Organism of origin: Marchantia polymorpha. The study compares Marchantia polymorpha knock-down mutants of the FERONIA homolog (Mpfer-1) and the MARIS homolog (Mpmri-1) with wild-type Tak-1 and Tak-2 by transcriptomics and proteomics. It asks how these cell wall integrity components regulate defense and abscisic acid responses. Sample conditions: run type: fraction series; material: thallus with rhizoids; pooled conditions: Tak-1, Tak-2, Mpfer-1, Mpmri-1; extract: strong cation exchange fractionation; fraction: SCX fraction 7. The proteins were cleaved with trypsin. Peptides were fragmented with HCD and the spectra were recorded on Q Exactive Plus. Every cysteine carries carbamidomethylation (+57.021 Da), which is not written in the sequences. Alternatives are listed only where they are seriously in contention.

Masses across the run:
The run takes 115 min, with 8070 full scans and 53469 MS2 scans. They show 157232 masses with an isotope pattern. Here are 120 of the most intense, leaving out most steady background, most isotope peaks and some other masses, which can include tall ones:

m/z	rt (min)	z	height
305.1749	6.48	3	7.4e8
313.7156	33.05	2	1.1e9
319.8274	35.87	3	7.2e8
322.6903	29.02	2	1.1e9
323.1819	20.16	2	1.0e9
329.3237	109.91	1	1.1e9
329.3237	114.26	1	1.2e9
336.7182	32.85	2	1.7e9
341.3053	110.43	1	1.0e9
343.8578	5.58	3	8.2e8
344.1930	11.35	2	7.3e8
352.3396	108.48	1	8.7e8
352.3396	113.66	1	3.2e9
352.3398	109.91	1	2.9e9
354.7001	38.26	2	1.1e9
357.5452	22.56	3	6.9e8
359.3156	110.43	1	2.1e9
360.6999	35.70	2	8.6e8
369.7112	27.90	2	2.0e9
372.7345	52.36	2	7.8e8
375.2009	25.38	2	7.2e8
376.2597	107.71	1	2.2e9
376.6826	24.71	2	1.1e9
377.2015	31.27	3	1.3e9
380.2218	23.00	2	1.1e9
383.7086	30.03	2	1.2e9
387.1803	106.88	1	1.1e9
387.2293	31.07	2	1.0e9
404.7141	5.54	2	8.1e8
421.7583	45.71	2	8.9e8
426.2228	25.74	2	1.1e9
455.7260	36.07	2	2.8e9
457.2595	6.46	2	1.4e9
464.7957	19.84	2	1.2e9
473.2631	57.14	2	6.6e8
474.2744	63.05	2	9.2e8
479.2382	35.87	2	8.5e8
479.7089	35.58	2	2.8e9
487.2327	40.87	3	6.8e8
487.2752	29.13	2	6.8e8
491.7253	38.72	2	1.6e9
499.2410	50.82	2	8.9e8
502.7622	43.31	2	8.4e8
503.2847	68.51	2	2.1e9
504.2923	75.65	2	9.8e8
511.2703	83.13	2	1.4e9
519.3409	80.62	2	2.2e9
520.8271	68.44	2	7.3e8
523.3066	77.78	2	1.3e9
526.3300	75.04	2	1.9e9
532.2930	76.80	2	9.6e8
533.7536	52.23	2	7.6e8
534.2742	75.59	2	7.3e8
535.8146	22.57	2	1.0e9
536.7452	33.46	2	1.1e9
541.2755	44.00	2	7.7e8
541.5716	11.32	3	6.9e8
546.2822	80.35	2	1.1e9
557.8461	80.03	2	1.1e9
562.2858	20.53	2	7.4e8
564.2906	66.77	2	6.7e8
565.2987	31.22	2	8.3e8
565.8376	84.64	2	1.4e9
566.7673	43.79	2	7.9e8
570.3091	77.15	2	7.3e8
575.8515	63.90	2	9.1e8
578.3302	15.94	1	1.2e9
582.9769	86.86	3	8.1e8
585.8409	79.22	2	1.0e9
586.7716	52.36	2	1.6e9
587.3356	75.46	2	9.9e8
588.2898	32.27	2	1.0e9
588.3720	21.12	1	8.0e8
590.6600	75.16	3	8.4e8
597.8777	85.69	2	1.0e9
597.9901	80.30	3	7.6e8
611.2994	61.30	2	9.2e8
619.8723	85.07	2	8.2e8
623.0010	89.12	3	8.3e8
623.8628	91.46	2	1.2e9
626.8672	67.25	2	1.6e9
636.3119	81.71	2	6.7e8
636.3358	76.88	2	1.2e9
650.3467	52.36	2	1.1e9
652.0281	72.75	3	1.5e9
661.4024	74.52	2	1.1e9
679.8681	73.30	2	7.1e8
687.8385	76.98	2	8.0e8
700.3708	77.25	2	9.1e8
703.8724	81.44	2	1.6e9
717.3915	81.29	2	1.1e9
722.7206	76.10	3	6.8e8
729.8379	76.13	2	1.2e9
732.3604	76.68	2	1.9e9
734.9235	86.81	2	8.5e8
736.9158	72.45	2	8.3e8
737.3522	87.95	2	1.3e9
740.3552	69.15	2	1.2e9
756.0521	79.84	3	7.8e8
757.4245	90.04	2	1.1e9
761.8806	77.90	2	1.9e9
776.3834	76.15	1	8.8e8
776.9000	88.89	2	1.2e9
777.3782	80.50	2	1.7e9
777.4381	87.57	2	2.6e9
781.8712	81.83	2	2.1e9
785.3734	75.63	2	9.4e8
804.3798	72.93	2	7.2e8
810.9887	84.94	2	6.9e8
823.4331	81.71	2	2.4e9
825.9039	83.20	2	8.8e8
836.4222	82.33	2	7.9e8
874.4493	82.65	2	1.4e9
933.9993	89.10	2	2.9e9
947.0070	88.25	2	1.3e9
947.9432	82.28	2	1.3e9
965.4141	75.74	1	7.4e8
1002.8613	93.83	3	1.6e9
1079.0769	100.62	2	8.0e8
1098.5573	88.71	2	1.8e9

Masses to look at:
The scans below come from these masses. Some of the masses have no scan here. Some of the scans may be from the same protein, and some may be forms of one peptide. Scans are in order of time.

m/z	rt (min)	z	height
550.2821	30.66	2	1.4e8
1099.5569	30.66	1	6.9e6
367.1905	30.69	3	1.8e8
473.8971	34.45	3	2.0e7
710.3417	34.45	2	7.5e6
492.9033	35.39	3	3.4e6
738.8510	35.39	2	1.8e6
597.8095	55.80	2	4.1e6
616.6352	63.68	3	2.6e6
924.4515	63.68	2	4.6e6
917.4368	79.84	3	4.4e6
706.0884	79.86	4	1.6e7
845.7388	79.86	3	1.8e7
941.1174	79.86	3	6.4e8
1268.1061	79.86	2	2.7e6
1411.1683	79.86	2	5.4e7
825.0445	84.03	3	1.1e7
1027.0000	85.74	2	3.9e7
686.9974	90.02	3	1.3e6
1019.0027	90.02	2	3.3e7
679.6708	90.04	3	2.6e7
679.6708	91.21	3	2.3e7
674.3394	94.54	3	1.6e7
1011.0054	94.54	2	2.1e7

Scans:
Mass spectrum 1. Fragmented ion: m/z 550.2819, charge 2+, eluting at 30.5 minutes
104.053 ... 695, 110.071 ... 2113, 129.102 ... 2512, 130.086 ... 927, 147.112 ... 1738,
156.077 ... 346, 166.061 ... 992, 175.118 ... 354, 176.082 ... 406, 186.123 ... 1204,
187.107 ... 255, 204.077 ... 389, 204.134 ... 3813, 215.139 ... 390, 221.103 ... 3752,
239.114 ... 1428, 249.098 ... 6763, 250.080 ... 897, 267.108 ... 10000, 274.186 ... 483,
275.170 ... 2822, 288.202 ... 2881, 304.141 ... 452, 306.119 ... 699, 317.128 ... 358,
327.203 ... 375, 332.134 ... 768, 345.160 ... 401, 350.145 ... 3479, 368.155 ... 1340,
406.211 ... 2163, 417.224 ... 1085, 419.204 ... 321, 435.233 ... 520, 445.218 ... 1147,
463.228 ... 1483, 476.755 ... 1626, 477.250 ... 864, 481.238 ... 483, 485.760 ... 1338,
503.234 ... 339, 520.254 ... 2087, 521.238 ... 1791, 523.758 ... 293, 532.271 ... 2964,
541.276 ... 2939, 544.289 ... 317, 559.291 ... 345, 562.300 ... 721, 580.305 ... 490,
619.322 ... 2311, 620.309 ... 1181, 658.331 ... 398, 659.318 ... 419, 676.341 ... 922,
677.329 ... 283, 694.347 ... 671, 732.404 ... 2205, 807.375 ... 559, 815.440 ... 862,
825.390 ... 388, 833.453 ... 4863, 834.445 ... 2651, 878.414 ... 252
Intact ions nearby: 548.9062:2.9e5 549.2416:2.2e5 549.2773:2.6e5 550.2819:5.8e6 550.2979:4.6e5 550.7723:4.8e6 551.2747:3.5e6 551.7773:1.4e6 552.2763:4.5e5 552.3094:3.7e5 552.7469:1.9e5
Interpreted peaks:
y1 +K	147.112
y2 +G	204.134
y3 +A	275.170
y4 +M	406.211
y5 +N	520.254
y6 +V	619.322
y7 +L	732.404
y8 +T	833.453
y9^2 +H	485.760
b2 +EH	267.108
b3 +T	368.155
b4 +L	481.238
b5 +V	580.305
b6 +N	694.347
b7 +M	825.390
y1-H2O	129.102
y1-NH3	130.086
y2-H2O	186.123
y2-NH3	187.107
y8-H2O	815.440
y9-H2O^2	476.755
y9-NH3^2	477.250
b2-H2O	249.098
b3-H2O	350.145
b4-H2O	463.228
b5-H2O	562.300
b6-H2O	676.341
b6-NH3	677.329
b7-H2O	807.375
b8-H2O	878.414
a2	239.114
precursor-H2O^2	541.276
int TL	215.139
int NMA	317.128
int LVN	327.203
int VNM	345.160
immonium M	104.053
immonium H	110.071
Candidate: EHTLVNMAGK
P(correct): 0.99
Protein: carbonic anhydrase (AXG93_1865s1160, A0A176WG83)

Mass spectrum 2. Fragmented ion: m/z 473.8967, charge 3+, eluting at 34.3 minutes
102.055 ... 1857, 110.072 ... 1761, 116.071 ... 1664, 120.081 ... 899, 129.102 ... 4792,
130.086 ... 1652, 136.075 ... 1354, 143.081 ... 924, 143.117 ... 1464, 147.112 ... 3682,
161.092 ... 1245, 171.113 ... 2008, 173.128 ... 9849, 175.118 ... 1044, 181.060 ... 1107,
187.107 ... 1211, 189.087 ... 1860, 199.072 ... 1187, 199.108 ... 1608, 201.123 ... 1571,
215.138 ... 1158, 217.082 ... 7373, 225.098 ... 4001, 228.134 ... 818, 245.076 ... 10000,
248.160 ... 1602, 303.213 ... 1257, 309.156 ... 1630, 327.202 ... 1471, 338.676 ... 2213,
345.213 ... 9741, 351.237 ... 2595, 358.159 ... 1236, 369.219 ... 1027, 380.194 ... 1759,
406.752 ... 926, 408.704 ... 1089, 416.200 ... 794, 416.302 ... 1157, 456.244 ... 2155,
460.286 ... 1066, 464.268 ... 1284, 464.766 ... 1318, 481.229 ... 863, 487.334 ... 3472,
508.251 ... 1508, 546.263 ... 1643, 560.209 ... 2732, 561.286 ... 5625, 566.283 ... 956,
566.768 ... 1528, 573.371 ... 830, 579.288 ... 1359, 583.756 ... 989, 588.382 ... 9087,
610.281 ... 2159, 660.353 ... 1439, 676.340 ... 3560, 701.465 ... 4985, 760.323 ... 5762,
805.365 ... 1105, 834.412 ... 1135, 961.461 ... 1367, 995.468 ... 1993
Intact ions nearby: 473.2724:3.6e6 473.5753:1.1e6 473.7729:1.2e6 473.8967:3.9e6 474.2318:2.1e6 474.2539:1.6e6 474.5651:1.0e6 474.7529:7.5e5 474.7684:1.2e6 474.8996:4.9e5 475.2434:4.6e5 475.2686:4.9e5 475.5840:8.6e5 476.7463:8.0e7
Interpreted peaks:
y1 +K	147.112
y2 +T	248.160
y3 +P	345.213
y5 +SE	561.286
y6 +V	660.353
y9 +GYD	995.468
y10^2 +H	566.768
y11^2 +S	610.281
b2 +SL	201.123
b7	760.323
y1-H2O	129.102
y1-NH3	130.086
y2-NH3^2	116.071
y3-H2O	327.202
y4-H2O	456.244
a2	173.128
immonium E	102.055
immonium H	110.072
immonium Y	136.075
Candidate: SLSHGYDVSEPTK
P(correct): 0.99
Protein: carbonic anhydrase (AXG93_1865s1160, A0A176WG83)

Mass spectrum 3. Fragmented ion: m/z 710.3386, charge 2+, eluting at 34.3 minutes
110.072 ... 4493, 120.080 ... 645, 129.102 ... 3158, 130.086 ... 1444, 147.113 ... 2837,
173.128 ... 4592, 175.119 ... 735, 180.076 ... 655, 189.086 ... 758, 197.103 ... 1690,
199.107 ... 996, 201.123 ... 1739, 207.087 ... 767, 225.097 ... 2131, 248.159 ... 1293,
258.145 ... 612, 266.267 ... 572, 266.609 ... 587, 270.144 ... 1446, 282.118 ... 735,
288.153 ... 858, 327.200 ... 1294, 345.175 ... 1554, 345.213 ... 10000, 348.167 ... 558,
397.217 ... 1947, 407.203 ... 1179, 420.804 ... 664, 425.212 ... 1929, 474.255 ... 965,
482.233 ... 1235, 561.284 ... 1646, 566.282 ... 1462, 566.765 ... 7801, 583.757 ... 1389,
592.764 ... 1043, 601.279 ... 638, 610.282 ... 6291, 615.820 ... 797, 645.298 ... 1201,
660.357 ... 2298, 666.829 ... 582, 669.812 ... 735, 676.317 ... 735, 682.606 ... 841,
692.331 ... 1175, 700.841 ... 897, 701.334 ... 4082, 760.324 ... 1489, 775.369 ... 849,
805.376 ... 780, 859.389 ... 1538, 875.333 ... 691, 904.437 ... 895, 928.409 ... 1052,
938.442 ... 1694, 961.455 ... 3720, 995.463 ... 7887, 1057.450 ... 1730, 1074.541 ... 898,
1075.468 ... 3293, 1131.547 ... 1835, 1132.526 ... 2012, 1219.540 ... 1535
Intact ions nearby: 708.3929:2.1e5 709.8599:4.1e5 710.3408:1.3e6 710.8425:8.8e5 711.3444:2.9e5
The same neutral mass as scan 2, at another charge and at about the same time. Shared peaks include that scan's y1, y2, y3, y5, y6, y9, y10^2 and y11^2.
Interpreted peaks:
y1 +K	147.113
y2 +T	248.159
y3 +P	345.213
y4 +E	474.255
y5 +S	561.284
y6 +V	660.357
y8 +YD	938.442
y9 +G	995.463
y10 +H	1132.526
y10^2	566.765
y11 +S	1219.540
y11^2	610.282
y12^2 +L	666.829
b2 +SL	201.123
b3 +S	288.153
b4 +H	425.212
b5 +G	482.233
b6 +Y	645.298
b7 +D	760.324
b8 +V	859.389
b10 +SE	1075.468
y1-H2O	129.102
y1-NH3	130.086
y3-H2O	327.200
y11-H2O^2	601.279
b3-H2O	270.144
b4-H2O	407.203
b9-H2O	928.409
b10-H2O	1057.450
a2	173.128
a4	397.217
precursor-H2O^2	701.334
int SH-CO	197.103
int PT	199.107
int SH-H2O	207.087
int SH	225.097
int SHG	282.118
immonium H	110.072
Candidate: SLSHGYDVSEPTK
P(correct): 0.99
Protein: carbonic anhydrase (AXG93_1865s1160, A0A176WG83)

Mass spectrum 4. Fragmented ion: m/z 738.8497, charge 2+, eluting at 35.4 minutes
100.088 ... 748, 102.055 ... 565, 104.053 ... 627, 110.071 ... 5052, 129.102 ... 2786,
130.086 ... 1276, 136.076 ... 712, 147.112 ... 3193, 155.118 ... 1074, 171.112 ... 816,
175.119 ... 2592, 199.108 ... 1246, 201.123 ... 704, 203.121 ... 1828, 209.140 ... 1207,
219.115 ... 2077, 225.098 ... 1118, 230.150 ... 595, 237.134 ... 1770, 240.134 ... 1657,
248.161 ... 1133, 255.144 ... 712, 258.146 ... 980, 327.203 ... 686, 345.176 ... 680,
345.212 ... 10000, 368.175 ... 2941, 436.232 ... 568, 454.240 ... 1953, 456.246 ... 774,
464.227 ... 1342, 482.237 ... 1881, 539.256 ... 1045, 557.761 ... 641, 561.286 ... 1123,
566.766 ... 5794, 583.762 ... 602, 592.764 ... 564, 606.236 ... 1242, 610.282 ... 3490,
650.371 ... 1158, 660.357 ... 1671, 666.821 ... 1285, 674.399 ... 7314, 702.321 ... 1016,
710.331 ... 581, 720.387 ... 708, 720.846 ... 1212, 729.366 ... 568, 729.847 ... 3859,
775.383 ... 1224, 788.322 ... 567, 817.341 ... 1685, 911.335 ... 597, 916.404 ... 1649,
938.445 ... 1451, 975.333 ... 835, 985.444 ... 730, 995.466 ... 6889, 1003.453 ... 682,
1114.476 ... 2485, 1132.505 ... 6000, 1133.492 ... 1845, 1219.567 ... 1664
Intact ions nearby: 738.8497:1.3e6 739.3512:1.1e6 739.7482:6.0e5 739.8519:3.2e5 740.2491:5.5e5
Relative to scan 2, this peptide measures about 57.02 Da heavier. Recurring here: that scan's y1, y2, y3, y5, y6, y9, y10^2 and y11^2. Shifted by that mass: that scan's b2 to 258.146 (b3 here), b7 to 817.341 (b8 here).
Interpreted peaks:
y1 +K	147.112
y2 +T	248.161
y3 +P	345.212
y5 +SE	561.286
y6 +V	660.357
y7 +D	775.383
y8 +Y	938.445
y9 +G	995.466
y10^2 +H	566.766
y11 +S	1219.567
y11^2	610.282
y12^2 +L	666.821
y13^2 +S	710.331
b3 +GSL	258.146
b4 +S	345.176
b5 +H	482.237
b6 +G	539.256
b7 +Y	702.321
b8 +D	817.341
b9 +V	916.404
b10 +S	1003.453
b11 +E	1132.505
y1-H2O	129.102
y1-NH3	130.086
y3-H2O	327.203
y4-H2O	456.246
y10-H2O^2	557.761
b3-H2O	240.134
b5-H2O	464.227
b10-H2O	985.444
b11-H2O	1114.476
a3	230.150
a5	454.240
precursor-H2O^2	729.847
int PT-CO	171.112
int PT	199.108
int SL	201.123
int SH	225.098
immonium E	102.055
immonium H	110.071
immonium Y	136.076
Candidate: GSLSHGYDVSEPTK
P(correct): 0.99
Protein: carbonic anhydrase (AXG93_1865s1160, A0A176WG83)

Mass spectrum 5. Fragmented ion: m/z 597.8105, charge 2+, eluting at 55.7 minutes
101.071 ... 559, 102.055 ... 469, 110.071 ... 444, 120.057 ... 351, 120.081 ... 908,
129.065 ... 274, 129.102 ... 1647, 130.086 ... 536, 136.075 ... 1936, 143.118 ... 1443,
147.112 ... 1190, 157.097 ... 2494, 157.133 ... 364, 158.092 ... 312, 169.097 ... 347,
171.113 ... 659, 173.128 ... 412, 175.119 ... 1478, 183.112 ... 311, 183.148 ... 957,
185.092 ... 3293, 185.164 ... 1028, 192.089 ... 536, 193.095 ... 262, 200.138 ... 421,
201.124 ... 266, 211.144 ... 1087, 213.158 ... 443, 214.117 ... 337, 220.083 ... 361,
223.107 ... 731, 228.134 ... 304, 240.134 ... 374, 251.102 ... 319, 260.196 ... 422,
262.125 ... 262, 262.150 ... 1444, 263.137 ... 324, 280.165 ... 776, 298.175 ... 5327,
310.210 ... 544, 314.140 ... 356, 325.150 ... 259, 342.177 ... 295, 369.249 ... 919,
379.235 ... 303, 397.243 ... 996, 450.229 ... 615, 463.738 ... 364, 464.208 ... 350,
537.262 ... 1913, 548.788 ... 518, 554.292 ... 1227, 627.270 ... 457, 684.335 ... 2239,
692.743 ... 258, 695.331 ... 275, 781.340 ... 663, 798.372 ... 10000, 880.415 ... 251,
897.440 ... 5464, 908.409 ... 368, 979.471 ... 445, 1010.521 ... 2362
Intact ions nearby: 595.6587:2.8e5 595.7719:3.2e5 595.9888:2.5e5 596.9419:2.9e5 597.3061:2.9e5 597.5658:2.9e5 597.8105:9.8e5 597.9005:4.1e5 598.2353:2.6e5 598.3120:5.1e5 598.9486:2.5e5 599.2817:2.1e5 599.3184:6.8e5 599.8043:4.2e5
Interpreted peaks:
y1 +R	175.119
y4 +SST	450.229
y5 +S	537.262
y6 +F	684.335
y7 +N	798.372
y8 +V	897.440
y9 +L	1010.521
y10^2 +P	554.292
b2 +SP	185.092
b3 +L	298.175
b4 +V	397.243
y1-NH3	158.092
y7-NH3	781.340
y8-NH3	880.415
b3-H2O	280.165
b4-H2O	379.235
a2	157.097
a4	369.249
int PL-CO	183.148
int LV-CO	185.164
int PL	211.144
int LV	213.158
int VN	214.117
int PLV	310.210
immonium F	120.081
Candidate: SPLVNFSSSTR
P(correct): 0.99
Protein: carbonic anhydrase (AXG93_1865s1160, A0A176WG83)

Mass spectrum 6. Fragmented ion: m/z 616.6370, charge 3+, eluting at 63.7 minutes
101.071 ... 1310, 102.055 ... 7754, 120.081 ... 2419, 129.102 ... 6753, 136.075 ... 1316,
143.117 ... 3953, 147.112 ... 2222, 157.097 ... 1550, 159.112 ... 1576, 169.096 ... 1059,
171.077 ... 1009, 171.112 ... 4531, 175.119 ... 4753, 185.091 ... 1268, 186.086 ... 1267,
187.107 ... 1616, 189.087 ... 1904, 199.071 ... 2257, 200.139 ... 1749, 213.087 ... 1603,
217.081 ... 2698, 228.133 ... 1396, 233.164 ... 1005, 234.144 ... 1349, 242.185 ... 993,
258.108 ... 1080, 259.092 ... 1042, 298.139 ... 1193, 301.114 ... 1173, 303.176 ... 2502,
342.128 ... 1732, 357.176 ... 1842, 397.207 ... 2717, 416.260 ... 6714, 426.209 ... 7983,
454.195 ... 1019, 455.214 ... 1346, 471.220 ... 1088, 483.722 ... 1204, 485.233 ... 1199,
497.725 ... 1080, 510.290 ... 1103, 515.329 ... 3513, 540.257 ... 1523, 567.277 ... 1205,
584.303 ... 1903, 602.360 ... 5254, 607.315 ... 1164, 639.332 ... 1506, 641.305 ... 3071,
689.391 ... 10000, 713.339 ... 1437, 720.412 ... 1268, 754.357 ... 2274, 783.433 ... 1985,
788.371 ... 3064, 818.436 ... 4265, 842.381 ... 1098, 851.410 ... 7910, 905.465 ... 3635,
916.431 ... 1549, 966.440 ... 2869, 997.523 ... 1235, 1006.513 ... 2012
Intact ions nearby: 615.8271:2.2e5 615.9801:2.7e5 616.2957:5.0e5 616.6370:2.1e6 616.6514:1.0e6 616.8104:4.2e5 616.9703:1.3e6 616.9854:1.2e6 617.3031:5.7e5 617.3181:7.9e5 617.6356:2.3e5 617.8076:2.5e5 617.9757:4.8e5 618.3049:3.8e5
Interpreted peaks:
y1 +R	175.119
y2 +Q	303.176
y3 +L	416.260
y4 +V	515.329
y5 +S	602.360
y6 +S	689.391
y7 +E	818.436
y8 +S	905.465
y9 +T	1006.513
b2 +VA	171.112
b4 +AD	357.176
b5 +N	471.220
b6 +I	584.303
b7 +E	713.339
b8 +E	842.381
b5-NH3	454.195
b6-NH3	567.277
a2	143.117
int AAD	258.108
int ADN	301.114
immonium Q	101.071
immonium E	102.055
Candidate: VAADNIEETSESSVLQR
P(correct): 0.99
Protein: carbonic anhydrase (AXG93_1865s1160, A0A176WG83)
Probably co-isolated: LKQNLEGVDPDEIYSK, 3+, precursor 616.65. Ions: y1 147.112, y2 234.144, b2 242.185, y3 397.207, y4 510.290, y5 639.332, y6 754.357, b7 783.433, y7 851.410, y8 966.440, b9 997.523

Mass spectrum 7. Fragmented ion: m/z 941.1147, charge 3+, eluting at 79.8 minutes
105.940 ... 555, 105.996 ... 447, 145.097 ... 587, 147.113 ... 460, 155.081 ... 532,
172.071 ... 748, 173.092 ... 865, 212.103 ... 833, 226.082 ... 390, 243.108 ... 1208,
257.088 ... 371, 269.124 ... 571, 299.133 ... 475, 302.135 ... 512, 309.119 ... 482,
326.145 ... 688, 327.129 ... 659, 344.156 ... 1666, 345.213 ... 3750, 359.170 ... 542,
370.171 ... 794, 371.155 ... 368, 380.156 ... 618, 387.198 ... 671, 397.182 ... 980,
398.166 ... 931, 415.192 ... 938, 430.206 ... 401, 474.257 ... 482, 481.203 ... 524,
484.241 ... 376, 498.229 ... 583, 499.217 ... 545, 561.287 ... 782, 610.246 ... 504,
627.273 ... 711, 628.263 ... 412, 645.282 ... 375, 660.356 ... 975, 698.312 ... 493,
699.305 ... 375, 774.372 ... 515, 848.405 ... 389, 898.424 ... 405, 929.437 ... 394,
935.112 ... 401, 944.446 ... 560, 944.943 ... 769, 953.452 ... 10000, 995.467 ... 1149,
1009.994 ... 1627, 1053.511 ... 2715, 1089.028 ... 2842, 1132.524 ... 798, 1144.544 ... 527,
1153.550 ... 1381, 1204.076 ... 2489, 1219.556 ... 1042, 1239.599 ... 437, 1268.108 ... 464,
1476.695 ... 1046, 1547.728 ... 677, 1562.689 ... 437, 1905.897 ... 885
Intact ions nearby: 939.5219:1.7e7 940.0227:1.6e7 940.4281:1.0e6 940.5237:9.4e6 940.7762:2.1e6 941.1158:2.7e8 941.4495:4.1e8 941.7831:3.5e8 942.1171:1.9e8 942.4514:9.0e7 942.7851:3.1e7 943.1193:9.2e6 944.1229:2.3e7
Relative to scan 4, the neutral mass is about 1344.64 Da heavier. Shared peaks include scan 4's y1, y3, y5, y6, y9 and y11.
Interpreted peaks:
y1 +K	147.113
y3 +PT	345.213
y4 +E	474.257
y5 +S	561.287
y6 +V	660.356
y9 +GYD	995.467
y10 +H	1132.524
y11 +S	1219.556
y14 +GSL	1476.695
y15 +A	1547.728
y15^2	774.372
y18 +PNF	1905.897
y18^2	953.452
y19^2 +L	1009.994
y20^2 +S	1053.511
y21^2 +A	1089.028
y22^2 +E	1153.550
y23^2 +T	1204.076
y24^2 +A	1239.599
y25^2 +G	1268.108
b2 +AT	173.092
b4 +NG	344.156
b5 +A	415.192
b7 +TE	645.282
y18-H2O^2	944.446
y18-NH3^2	944.943
y22-H2O^2	1144.544
b2-H2O	155.081
b3-H2O	269.124
b4-H2O	326.145
b4-NH3	327.129
b5-H2O	397.182
b5-NH3	398.166
b6-NH3	499.217
b7-H2O	627.273
b7-NH3	628.263
b8-H2O	698.312
b10-H2O	898.424
a2	145.097
a5	387.198
precursor-H2O^3	935.112
int NG	172.071
int PN	212.103
int NGA	243.108
int ATE	302.135
int PNF	359.170
int PNFA	430.206
Candidate: ATNGATEASLPNFAGSLSHGYDVSEPTK
P(correct): 0.99
Protein: carbonic anhydrase (AXG93_1865s1160, A0A176WG83)

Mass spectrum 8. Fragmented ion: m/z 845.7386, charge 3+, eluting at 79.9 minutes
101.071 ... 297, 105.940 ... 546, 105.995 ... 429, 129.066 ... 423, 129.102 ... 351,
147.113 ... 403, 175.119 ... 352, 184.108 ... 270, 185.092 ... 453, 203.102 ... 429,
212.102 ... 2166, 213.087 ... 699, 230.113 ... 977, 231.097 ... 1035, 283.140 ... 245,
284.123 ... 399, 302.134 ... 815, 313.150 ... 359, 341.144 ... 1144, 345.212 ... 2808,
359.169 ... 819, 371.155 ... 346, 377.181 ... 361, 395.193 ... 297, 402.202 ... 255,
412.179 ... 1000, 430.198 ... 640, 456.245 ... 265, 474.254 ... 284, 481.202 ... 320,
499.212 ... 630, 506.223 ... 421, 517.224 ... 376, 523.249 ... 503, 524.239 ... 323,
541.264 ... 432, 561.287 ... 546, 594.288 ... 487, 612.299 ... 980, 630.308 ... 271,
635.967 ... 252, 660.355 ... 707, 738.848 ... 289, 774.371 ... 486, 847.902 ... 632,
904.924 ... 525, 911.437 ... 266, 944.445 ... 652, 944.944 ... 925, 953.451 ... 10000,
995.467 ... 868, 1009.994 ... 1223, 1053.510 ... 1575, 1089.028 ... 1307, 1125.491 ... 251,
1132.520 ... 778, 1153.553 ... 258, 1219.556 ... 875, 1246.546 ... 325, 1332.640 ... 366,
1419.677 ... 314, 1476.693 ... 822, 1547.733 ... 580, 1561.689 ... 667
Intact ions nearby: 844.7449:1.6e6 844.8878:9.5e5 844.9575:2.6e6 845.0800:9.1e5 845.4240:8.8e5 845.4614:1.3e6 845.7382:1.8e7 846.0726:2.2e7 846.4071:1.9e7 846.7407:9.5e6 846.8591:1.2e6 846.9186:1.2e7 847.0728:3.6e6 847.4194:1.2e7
Against scan 7, the neutral mass is about 286.13 Da lighter. The two peak together, so the shorter may have broken off the longer in the ion source. Recurring here: that scan's y14, y15, y15^2, y18^2, y19^2, y20^2, y21^2 and y22^2. Moved by the same mass: scan 7's b5 to 129.066 (b2 here).
Interpreted peaks:
y1 +K	147.113
y3 +PT	345.212
y4 +E	474.254
y5 +S	561.287
y6 +V	660.355
y9 +GYD	995.467
y10 +H	1132.520
y11 +S	1219.556
y12 +L	1332.640
y13 +S	1419.677
y14 +G	1476.693
y14^2	738.848
y15 +A	1547.733
y15^2	774.371
y16^2 +F	847.902
y17^2 +N	904.924
y18^2 +P	953.451
y19^2 +L	1009.994
y20^2 +S	1053.510
y21^2 +A	1089.028
y22^2 +E	1153.553
b2 +GA	129.066
b3 +T	230.113
b6 +EAS	517.224
b7 +L	630.308
y1-H2O	129.102
y4-H2O	456.245
y18-H2O^2	944.445
y18-NH3^2	944.944
b3-H2O	212.102
b4-H2O	341.144
b5-H2O	412.179
b6-H2O	499.212
b7-H2O	612.299
a2	101.071
int TE-CO	203.102
int TE-H2O	213.087
int TE	231.097
int ATE-H2O	284.123
int ATE	302.134
int PNF	359.169
Candidate: GATEASLPNFAGSLSHGYDVSEPTK
P(correct): 0.99
Protein: carbonic anhydrase (AXG93_1865s1160, A0A176WG83)

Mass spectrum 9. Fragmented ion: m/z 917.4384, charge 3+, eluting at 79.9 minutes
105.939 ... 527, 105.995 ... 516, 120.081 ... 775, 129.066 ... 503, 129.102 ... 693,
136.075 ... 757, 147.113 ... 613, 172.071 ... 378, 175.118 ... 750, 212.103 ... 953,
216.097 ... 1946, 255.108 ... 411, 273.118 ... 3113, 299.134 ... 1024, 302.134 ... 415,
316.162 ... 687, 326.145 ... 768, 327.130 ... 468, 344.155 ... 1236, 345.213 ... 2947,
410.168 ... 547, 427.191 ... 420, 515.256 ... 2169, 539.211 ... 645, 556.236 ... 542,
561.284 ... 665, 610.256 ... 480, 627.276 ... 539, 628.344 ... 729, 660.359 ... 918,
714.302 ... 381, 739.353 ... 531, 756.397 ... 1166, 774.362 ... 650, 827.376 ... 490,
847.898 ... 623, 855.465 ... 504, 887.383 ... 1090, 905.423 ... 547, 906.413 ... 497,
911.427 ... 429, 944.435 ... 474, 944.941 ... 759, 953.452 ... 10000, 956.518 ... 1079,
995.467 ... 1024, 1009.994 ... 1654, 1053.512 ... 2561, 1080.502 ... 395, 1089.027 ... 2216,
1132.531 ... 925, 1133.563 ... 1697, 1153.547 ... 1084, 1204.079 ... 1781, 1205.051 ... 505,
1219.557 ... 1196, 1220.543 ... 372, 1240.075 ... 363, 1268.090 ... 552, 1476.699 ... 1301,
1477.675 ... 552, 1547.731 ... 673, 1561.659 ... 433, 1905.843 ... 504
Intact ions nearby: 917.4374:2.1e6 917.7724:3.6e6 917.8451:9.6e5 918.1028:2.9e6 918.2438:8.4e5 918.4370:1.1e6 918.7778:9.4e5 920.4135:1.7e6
Relative to scan 7, the neutral mass is about 71.03 Da lighter. The two peak together, so the shorter may have broken off the longer in the ion source. Shared peaks include that scan's y15^2, y18^2, y19^2, y20^2, y21^2, y22^2, y23^2 and y25^2. Shifted by that mass: that scan's b4 to 273.118 (b3 here), b5 to 344.155 (b4 here).
Interpreted peaks:
y1 +K	147.113
y3 +PT	345.213
y5 +SE	561.284
y6 +V	660.359
y9 +GYD	995.467
y10 +H	1132.531
y11 +S	1219.557
y14 +GSL	1476.699
y15 +A	1547.731
y15^2	774.362
y16^2 +F	847.898
y18^2 +PN	953.452
y19^2 +L	1009.994
y20^2 +S	1053.512
y21^2 +A	1089.027
y22^2 +E	1153.547
y23^2 +T	1204.079
y25^2 +GA	1268.090
b2 +TN	216.097
b3 +G	273.118
b4 +A	344.155
y1-H2O	129.102
y18-H2O^2	944.435
y18-NH3^2	944.941
b3-H2O	255.108
b4-H2O	326.145
b4-NH3	327.130
b5-H2O	427.191
b6-H2O	556.236
b7-H2O	627.276
b8-H2O	714.302
a4	316.162
precursor-H2O^3	911.427
int GA	129.066
int NG	172.071
int PN	212.103
int ATE	302.134
immonium F	120.081
immonium Y	136.075
Candidate: TNGATEASLPNFAGSLSHGYDVSEPTK
P(correct): 0.99
Protein: carbonic anhydrase (AXG93_1865s1160, A0A176WG83)

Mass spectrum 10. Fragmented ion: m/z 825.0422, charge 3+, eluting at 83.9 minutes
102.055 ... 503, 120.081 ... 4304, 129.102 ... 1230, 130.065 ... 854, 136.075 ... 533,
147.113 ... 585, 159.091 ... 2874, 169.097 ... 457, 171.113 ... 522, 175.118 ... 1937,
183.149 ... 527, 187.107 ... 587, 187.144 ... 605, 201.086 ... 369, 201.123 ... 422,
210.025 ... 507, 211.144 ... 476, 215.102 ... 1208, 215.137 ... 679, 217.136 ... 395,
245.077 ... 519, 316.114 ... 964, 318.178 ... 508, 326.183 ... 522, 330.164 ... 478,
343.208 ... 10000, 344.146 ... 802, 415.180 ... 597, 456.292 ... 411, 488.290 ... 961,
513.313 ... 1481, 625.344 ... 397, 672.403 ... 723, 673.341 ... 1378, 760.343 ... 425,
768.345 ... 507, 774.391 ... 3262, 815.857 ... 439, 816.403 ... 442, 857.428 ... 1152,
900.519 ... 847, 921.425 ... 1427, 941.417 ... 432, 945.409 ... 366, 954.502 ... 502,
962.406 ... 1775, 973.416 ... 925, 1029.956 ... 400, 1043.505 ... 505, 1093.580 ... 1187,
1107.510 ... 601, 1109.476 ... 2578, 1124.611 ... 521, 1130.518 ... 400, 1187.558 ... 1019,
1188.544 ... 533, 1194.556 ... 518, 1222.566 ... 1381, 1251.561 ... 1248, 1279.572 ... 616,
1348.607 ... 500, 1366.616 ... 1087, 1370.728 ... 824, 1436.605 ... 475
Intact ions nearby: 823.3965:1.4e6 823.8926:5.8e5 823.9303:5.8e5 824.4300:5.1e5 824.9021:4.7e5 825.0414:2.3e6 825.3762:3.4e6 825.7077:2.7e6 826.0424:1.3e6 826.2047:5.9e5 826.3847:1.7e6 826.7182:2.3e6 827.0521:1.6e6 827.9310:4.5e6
Interpreted peaks:
y1 +R	175.118
y3 +PA	343.208
y4 +I	456.292
y5 +G	513.313
y6 +C	673.341
y7 +T	774.391
y8 +M(ox)	921.425
y9 +W	1107.510
y11 +GS	1251.561
b6	760.343
b8 +SD	962.406
b9 +F	1109.476
b10 +I	1222.566
b11 +G	1279.572
b12 +S	1366.616
y3-NH3	326.183
y8-CH4SO	857.428
y9-CH4SO	1043.505
y11-CH4SO	1187.558
b3-H2O^2	169.097
b12-H2O	1348.607
b13-NH3^2	768.345
int IG	171.113
int IP-CO	183.149
int IP	211.144
int FIG	318.178
immonium E	102.055
immonium F	120.081
immonium W	159.091
Candidate: KPEEFESDFIGSWM(ox)TCGIPAR
P(correct): 0.99
Protein: carbonic anhydrase (AXG93_1865s1160, A0A176WG83)

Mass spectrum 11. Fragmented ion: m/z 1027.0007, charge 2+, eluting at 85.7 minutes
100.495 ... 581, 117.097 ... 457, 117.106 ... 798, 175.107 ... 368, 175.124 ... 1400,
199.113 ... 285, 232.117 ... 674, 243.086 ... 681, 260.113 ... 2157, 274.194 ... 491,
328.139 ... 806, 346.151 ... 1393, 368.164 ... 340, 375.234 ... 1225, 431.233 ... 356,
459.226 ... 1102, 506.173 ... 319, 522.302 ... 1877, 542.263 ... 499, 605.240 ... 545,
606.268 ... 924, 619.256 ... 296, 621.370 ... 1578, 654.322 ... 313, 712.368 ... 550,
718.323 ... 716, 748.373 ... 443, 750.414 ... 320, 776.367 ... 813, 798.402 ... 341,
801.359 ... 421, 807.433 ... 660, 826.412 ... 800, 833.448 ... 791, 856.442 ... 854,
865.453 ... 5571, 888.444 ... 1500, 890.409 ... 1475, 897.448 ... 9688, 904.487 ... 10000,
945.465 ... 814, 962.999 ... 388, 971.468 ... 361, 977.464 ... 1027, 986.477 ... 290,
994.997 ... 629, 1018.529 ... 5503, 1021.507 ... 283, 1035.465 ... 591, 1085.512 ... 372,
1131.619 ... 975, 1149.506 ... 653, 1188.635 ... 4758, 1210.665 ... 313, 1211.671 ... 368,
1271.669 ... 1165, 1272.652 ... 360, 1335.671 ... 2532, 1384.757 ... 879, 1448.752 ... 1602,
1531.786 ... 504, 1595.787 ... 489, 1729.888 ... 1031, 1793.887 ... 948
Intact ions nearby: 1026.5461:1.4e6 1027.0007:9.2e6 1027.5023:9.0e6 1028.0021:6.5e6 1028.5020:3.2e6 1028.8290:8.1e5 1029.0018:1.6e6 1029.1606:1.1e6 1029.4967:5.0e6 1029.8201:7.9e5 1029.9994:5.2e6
Interpreted peaks:
y3 +TVR	375.234
y4 +F	522.302
y5 +V	621.370
y6 +E	750.414
y7 +G	807.433
y8 +P	904.487
y9 +N	1018.529
y10 +L	1131.619
y11 +G	1188.635
y12 +M(ox)	1335.671
y13 +L	1448.752
y14 +M(ox)	1595.787
y14^2	798.402
y16 +PT	1793.887
y16^2	897.448
y17^2 +C	977.464
b5	605.240
b6 +L	718.323
b9 +M(ox)GL	1035.465
b10 +N	1149.506
y12-CH4SO	1271.669
y13-CH4SO	1384.757
y14-CH4SO	1531.786
y16-CH4SO	1729.888
y16-CH4SO^2	865.453
y16-H2O^2	888.444
y17-CH4SO^2	945.465
b6-CH4SO	654.322
b7-CH4SO	801.359
b9-CH4SO	971.468
b10-CH4SO	1085.512
precursor-CH4SO^2	994.997
int LM(ox)GL	431.233
int PTM(ox)L	459.226
int CPTM(ox)	506.173
Candidate: VCPTM(ox)LM(ox)GLNPGEVFTVR
P(correct): 0.99
Protein: carbonic anhydrase (AXG93_1865s1160, A0A176WG83)

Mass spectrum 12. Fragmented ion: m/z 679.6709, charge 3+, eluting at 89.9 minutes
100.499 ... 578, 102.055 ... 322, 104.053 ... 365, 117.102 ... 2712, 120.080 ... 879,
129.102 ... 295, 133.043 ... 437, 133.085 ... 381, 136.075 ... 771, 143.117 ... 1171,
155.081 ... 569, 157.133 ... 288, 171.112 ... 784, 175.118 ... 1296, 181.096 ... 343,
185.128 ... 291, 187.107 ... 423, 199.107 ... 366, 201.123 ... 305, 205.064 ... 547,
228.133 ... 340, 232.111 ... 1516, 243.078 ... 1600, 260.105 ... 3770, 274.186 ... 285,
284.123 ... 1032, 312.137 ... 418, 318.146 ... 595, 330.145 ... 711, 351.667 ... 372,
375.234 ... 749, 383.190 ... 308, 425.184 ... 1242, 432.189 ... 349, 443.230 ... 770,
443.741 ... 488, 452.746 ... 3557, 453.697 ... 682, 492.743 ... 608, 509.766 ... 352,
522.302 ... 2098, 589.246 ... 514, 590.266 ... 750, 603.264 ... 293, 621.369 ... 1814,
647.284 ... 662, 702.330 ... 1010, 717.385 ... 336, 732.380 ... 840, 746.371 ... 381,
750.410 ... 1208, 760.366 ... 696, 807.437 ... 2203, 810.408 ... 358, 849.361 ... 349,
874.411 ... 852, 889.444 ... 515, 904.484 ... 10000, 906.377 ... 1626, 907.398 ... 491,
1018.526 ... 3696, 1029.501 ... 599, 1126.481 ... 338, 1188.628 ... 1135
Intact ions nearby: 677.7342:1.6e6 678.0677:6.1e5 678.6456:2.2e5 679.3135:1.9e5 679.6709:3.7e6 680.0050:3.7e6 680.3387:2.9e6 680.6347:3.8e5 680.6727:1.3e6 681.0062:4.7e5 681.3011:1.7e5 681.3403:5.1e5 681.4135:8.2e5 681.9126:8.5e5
Against scan 11, this peptide measures about 16.00 Da lighter. The peaks in common include scan 11's y3, y4, y5, y6, y7, y8, y9 and y11. Moved by the same mass, divided by the ion's charge: scan 11's b5 to 589.246, b6 to 702.330, y16^2 to 889.444.
Interpreted peaks:
y1 +R	175.118
y2 +V	274.186
y3 +T	375.234
y4 +F	522.302
y5 +V	621.369
y6 +E	750.410
y7 +G	807.437
y8 +P	904.484
y8^2	452.746
y9 +N	1018.526
y9^2	509.766
y11 +GL	1188.628
y16^2	889.444
b2 +VC	260.105
b5 +PTM	589.246
b6 +L	702.330
b7 +M(ox)	849.361
b8 +G	906.377
y8-H2O^2	443.741
a2	232.111
int GL-CO	143.117
int PG	155.081
int GL	171.112
int PT-H2O	181.096
int PT	199.107
int TV	201.123
int M(ox)G	205.064
int LN	228.133
int PGE	284.123
int PTM-H2O	312.137
int LM(ox)G	318.146
int PTM	330.145
int PGEV	383.190
int M(ox)GLN	432.189
int PTML	443.230
int PTMLM(ox)	590.266
int PTMLM(ox)G	647.284
immonium E	102.055
immonium M	104.053
immonium F	120.080
immonium C(cam)	133.043
Candidate: VCPTMLM(ox)GLNPGEVFTVR
P(correct): 0.99
Protein: carbonic anhydrase (AXG93_1865s1160, A0A176WG83)

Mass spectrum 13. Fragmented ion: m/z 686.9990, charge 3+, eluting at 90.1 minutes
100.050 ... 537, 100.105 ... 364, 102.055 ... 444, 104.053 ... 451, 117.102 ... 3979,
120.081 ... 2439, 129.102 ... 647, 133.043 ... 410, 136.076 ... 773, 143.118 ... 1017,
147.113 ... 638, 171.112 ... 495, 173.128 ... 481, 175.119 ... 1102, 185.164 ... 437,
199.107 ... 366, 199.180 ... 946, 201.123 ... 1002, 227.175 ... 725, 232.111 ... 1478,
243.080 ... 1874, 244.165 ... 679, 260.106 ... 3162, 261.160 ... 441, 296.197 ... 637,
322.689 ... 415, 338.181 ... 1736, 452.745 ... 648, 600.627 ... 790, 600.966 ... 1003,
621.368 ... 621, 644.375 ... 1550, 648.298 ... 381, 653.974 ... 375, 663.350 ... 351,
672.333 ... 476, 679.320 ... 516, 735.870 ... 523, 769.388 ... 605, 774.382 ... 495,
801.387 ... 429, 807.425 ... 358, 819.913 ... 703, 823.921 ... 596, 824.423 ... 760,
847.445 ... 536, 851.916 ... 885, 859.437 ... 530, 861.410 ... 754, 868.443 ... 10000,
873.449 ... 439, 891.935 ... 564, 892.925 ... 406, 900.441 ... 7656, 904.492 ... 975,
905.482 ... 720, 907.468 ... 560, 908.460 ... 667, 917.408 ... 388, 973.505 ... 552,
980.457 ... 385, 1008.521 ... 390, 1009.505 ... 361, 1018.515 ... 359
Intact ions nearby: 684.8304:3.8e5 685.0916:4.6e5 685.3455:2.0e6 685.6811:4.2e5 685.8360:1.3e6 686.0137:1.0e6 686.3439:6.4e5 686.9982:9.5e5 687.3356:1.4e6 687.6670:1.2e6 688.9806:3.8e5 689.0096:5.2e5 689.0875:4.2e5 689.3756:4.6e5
Interpreted peaks: no assignments
Candidate: no confident match

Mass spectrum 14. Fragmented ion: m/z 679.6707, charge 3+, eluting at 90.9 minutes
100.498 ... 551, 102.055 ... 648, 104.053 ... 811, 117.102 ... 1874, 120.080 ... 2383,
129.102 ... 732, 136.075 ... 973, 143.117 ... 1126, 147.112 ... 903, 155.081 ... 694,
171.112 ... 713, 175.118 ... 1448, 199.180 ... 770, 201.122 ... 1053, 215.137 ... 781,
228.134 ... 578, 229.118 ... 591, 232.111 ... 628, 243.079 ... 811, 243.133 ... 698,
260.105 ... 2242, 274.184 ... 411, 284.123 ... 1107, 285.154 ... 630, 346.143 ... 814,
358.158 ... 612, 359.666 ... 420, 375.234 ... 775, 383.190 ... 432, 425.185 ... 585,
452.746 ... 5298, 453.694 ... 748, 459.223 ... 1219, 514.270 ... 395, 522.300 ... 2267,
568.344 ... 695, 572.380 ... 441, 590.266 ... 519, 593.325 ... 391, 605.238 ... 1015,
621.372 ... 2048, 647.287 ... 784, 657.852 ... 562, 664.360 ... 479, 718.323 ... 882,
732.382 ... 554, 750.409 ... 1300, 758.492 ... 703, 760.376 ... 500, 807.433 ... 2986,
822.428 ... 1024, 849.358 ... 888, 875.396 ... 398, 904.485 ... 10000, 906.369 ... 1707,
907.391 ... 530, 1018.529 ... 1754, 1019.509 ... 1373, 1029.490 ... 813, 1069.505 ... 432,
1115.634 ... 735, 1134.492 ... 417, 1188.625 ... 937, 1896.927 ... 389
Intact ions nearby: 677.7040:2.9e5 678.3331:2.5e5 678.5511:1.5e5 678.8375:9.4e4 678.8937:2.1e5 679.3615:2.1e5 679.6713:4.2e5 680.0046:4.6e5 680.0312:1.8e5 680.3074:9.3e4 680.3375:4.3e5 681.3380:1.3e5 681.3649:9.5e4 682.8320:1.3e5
The same precursor as scan 12. A modification may sit on another residue here, which would move the fragments between the two sites. The peaks in common include scan 12's y4, y5, y6, y7, y8, y8^2, y9 and y11.
Interpreted peaks:
y1 +R	175.118
y2 +V	274.184
y3 +T	375.234
y4 +F	522.300
y5 +V	621.372
y6 +E	750.409
y7 +G	807.433
y8 +P	904.485
y8^2	452.746
y9 +N	1018.529
y11 +GL	1188.625
b2 +VC	260.105
b5 +PTM(ox)	605.238
b6 +L	718.323
b7 +M	849.358
b10-CH4SO	1069.505
a2	232.111
int GL-CO	143.117
int PG	155.081
int GL	171.112
int TV	201.122
int LN	228.134
int EV	229.118
int PGE	284.123
int GLN	285.154
int PTM(ox)	346.143
int PGEV	383.190
int PTM(ox)L	459.223
int PTM(ox)LM	590.266
int PTM(ox)LMG	647.287
immonium E	102.055
immonium M	104.053
immonium F	120.080
Candidate: VCPTM(ox)LMGLNPGEVFTVR
P(correct): 0.99
Protein: carbonic anhydrase (AXG93_1865s1160, A0A176WG83)

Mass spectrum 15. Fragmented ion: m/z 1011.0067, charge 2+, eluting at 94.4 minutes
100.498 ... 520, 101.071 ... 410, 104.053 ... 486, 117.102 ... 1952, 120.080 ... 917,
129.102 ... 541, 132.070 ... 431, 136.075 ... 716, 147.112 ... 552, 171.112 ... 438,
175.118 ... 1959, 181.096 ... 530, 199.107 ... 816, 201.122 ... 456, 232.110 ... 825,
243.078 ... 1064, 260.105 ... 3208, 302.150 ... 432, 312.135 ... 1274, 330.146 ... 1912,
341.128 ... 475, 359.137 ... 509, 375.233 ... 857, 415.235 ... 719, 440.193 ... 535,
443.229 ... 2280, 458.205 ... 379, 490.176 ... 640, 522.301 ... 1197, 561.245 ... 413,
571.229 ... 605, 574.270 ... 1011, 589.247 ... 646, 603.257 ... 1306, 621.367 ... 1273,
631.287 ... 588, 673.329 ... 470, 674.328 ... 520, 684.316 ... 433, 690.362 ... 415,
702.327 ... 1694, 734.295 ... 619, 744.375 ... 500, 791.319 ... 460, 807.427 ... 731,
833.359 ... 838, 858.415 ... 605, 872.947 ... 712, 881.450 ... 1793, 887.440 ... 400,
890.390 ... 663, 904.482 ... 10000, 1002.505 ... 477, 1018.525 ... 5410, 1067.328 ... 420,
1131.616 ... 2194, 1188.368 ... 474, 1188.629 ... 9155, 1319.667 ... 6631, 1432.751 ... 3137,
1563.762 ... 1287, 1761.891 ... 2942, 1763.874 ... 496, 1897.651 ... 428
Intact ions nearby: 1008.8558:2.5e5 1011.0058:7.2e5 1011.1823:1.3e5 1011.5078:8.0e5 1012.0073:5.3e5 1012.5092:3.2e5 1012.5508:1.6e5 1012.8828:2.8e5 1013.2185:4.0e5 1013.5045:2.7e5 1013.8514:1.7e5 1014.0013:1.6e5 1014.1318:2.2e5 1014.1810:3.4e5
Relative to scan 14, this peptide measures about 15.99 Da lighter. Recurring here: that scan's y1, y3, y4, y5, y7, y8, y9 and y11. Moved by the same mass: that scan's b5 to 589.247, b6 to 702.327, b7 to 833.359.
Interpreted peaks:
y1 +R	175.118
y3 +TV	375.233
y4 +F	522.301
y5 +V	621.367
y7 +GE	807.427
y8 +P	904.482
y9 +N	1018.525
y10 +L	1131.616
y11 +G	1188.629
y12 +M	1319.667
y13 +L	1432.751
y16 +PTM	1761.891
y16^2	881.450
b2 +VC	260.105
b4 +PT	458.205
b5 +M	589.247
b6 +L	702.327
b7 +M	833.359
b8 +G	890.390
b4-H2O	440.193
b5-H2O	571.229
b6-H2O	684.316
a2	232.110
a5	561.245
a6	674.328
int GL	171.112
int PT-H2O	181.096
int PT	199.107
int TV	201.122
int LMG	302.150
int PTM-H2O	312.135
int PTM	330.146
int CPT-H2O	341.128
int CPT	359.137
int LMGL	415.235
int PTML	443.229
int CPTM	490.176
int PTMLM	574.270
int PTMLMG	631.287
immonium M	104.053
immonium F	120.080
Candidate: VCPTMLMGLNPGEVFTVR
P(correct): 0.99
Protein: carbonic anhydrase (AXG93_1865s1160, A0A176WG83)

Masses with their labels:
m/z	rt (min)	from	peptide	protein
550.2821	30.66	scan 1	EHTLVNMAGK	carbonic anhydrase (A0A176WG83)
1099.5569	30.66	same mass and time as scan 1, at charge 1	EHTLVNMAGK	carbonic anhydrase (A0A176WG83)
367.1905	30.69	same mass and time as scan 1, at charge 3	EHTLVNMAGK	carbonic anhydrase (A0A176WG83)
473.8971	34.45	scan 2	SLSHGYDVSEPTK	carbonic anhydrase (A0A176WG83)
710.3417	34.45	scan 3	SLSHGYDVSEPTK	carbonic anhydrase (A0A176WG83)
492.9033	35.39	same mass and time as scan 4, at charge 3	GSLSHGYDVSEPTK	carbonic anhydrase (A0A176WG83)
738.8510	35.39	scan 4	GSLSHGYDVSEPTK	carbonic anhydrase (A0A176WG83)
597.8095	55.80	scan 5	SPLVNFSSSTR	carbonic anhydrase (A0A176WG83)
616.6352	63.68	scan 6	VAADNIEETSESSVLQR	carbonic anhydrase (A0A176WG83)
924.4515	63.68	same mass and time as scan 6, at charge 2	VAADNIEETSESSVLQR	carbonic anhydrase (A0A176WG83)
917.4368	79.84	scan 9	TNGATEASLPNFAGSLSHGYDVSEPTK	carbonic anhydrase (A0A176WG83)
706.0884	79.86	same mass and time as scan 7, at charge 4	ATNGATEASLPNFAGSLSHGYDVSEPTK	carbonic anhydrase (A0A176WG83)
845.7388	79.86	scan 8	GATEASLPNFAGSLSHGYDVSEPTK	carbonic anhydrase (A0A176WG83)
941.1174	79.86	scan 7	ATNGATEASLPNFAGSLSHGYDVSEPTK	carbonic anhydrase (A0A176WG83)
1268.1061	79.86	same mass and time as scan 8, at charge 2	GATEASLPNFAGSLSHGYDVSEPTK	carbonic anhydrase (A0A176WG83)
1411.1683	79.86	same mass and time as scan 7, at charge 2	ATNGATEASLPNFAGSLSHGYDVSEPTK	carbonic anhydrase (A0A176WG83)
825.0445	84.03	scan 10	KPEEFESDFIGSWM(ox)TCGIPAR	carbonic anhydrase (A0A176WG83)
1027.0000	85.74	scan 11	VCPTM(ox)LM(ox)GLNPGEVFTVR	carbonic anhydrase (A0A176WG83)
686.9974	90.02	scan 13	not assigned	-
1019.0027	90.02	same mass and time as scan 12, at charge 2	VCPTMLM(ox)GLNPGEVFTVR	carbonic anhydrase (A0A176WG83)
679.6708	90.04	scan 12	VCPTMLM(ox)GLNPGEVFTVR	carbonic anhydrase (A0A176WG83)
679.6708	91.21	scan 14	VCPTM(ox)LMGLNPGEVFTVR	carbonic anhydrase (A0A176WG83)
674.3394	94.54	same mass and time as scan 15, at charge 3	VCPTMLMGLNPGEVFTVR	carbonic anhydrase (A0A176WG83)
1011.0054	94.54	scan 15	VCPTMLMGLNPGEVFTVR	carbonic anhydrase (A0A176WG83)

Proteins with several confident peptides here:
- Scans 1, 2, 3, 4, 5, 6, 7, 8, 9, 10, 11, 12, 14 and 15: 10 peptides of carbonic anhydrase (AXG93_1865s1160, A0A176WG83). These scans cover residues 72-82, 104-148, 189-206 and 259-289 of its 354 residues.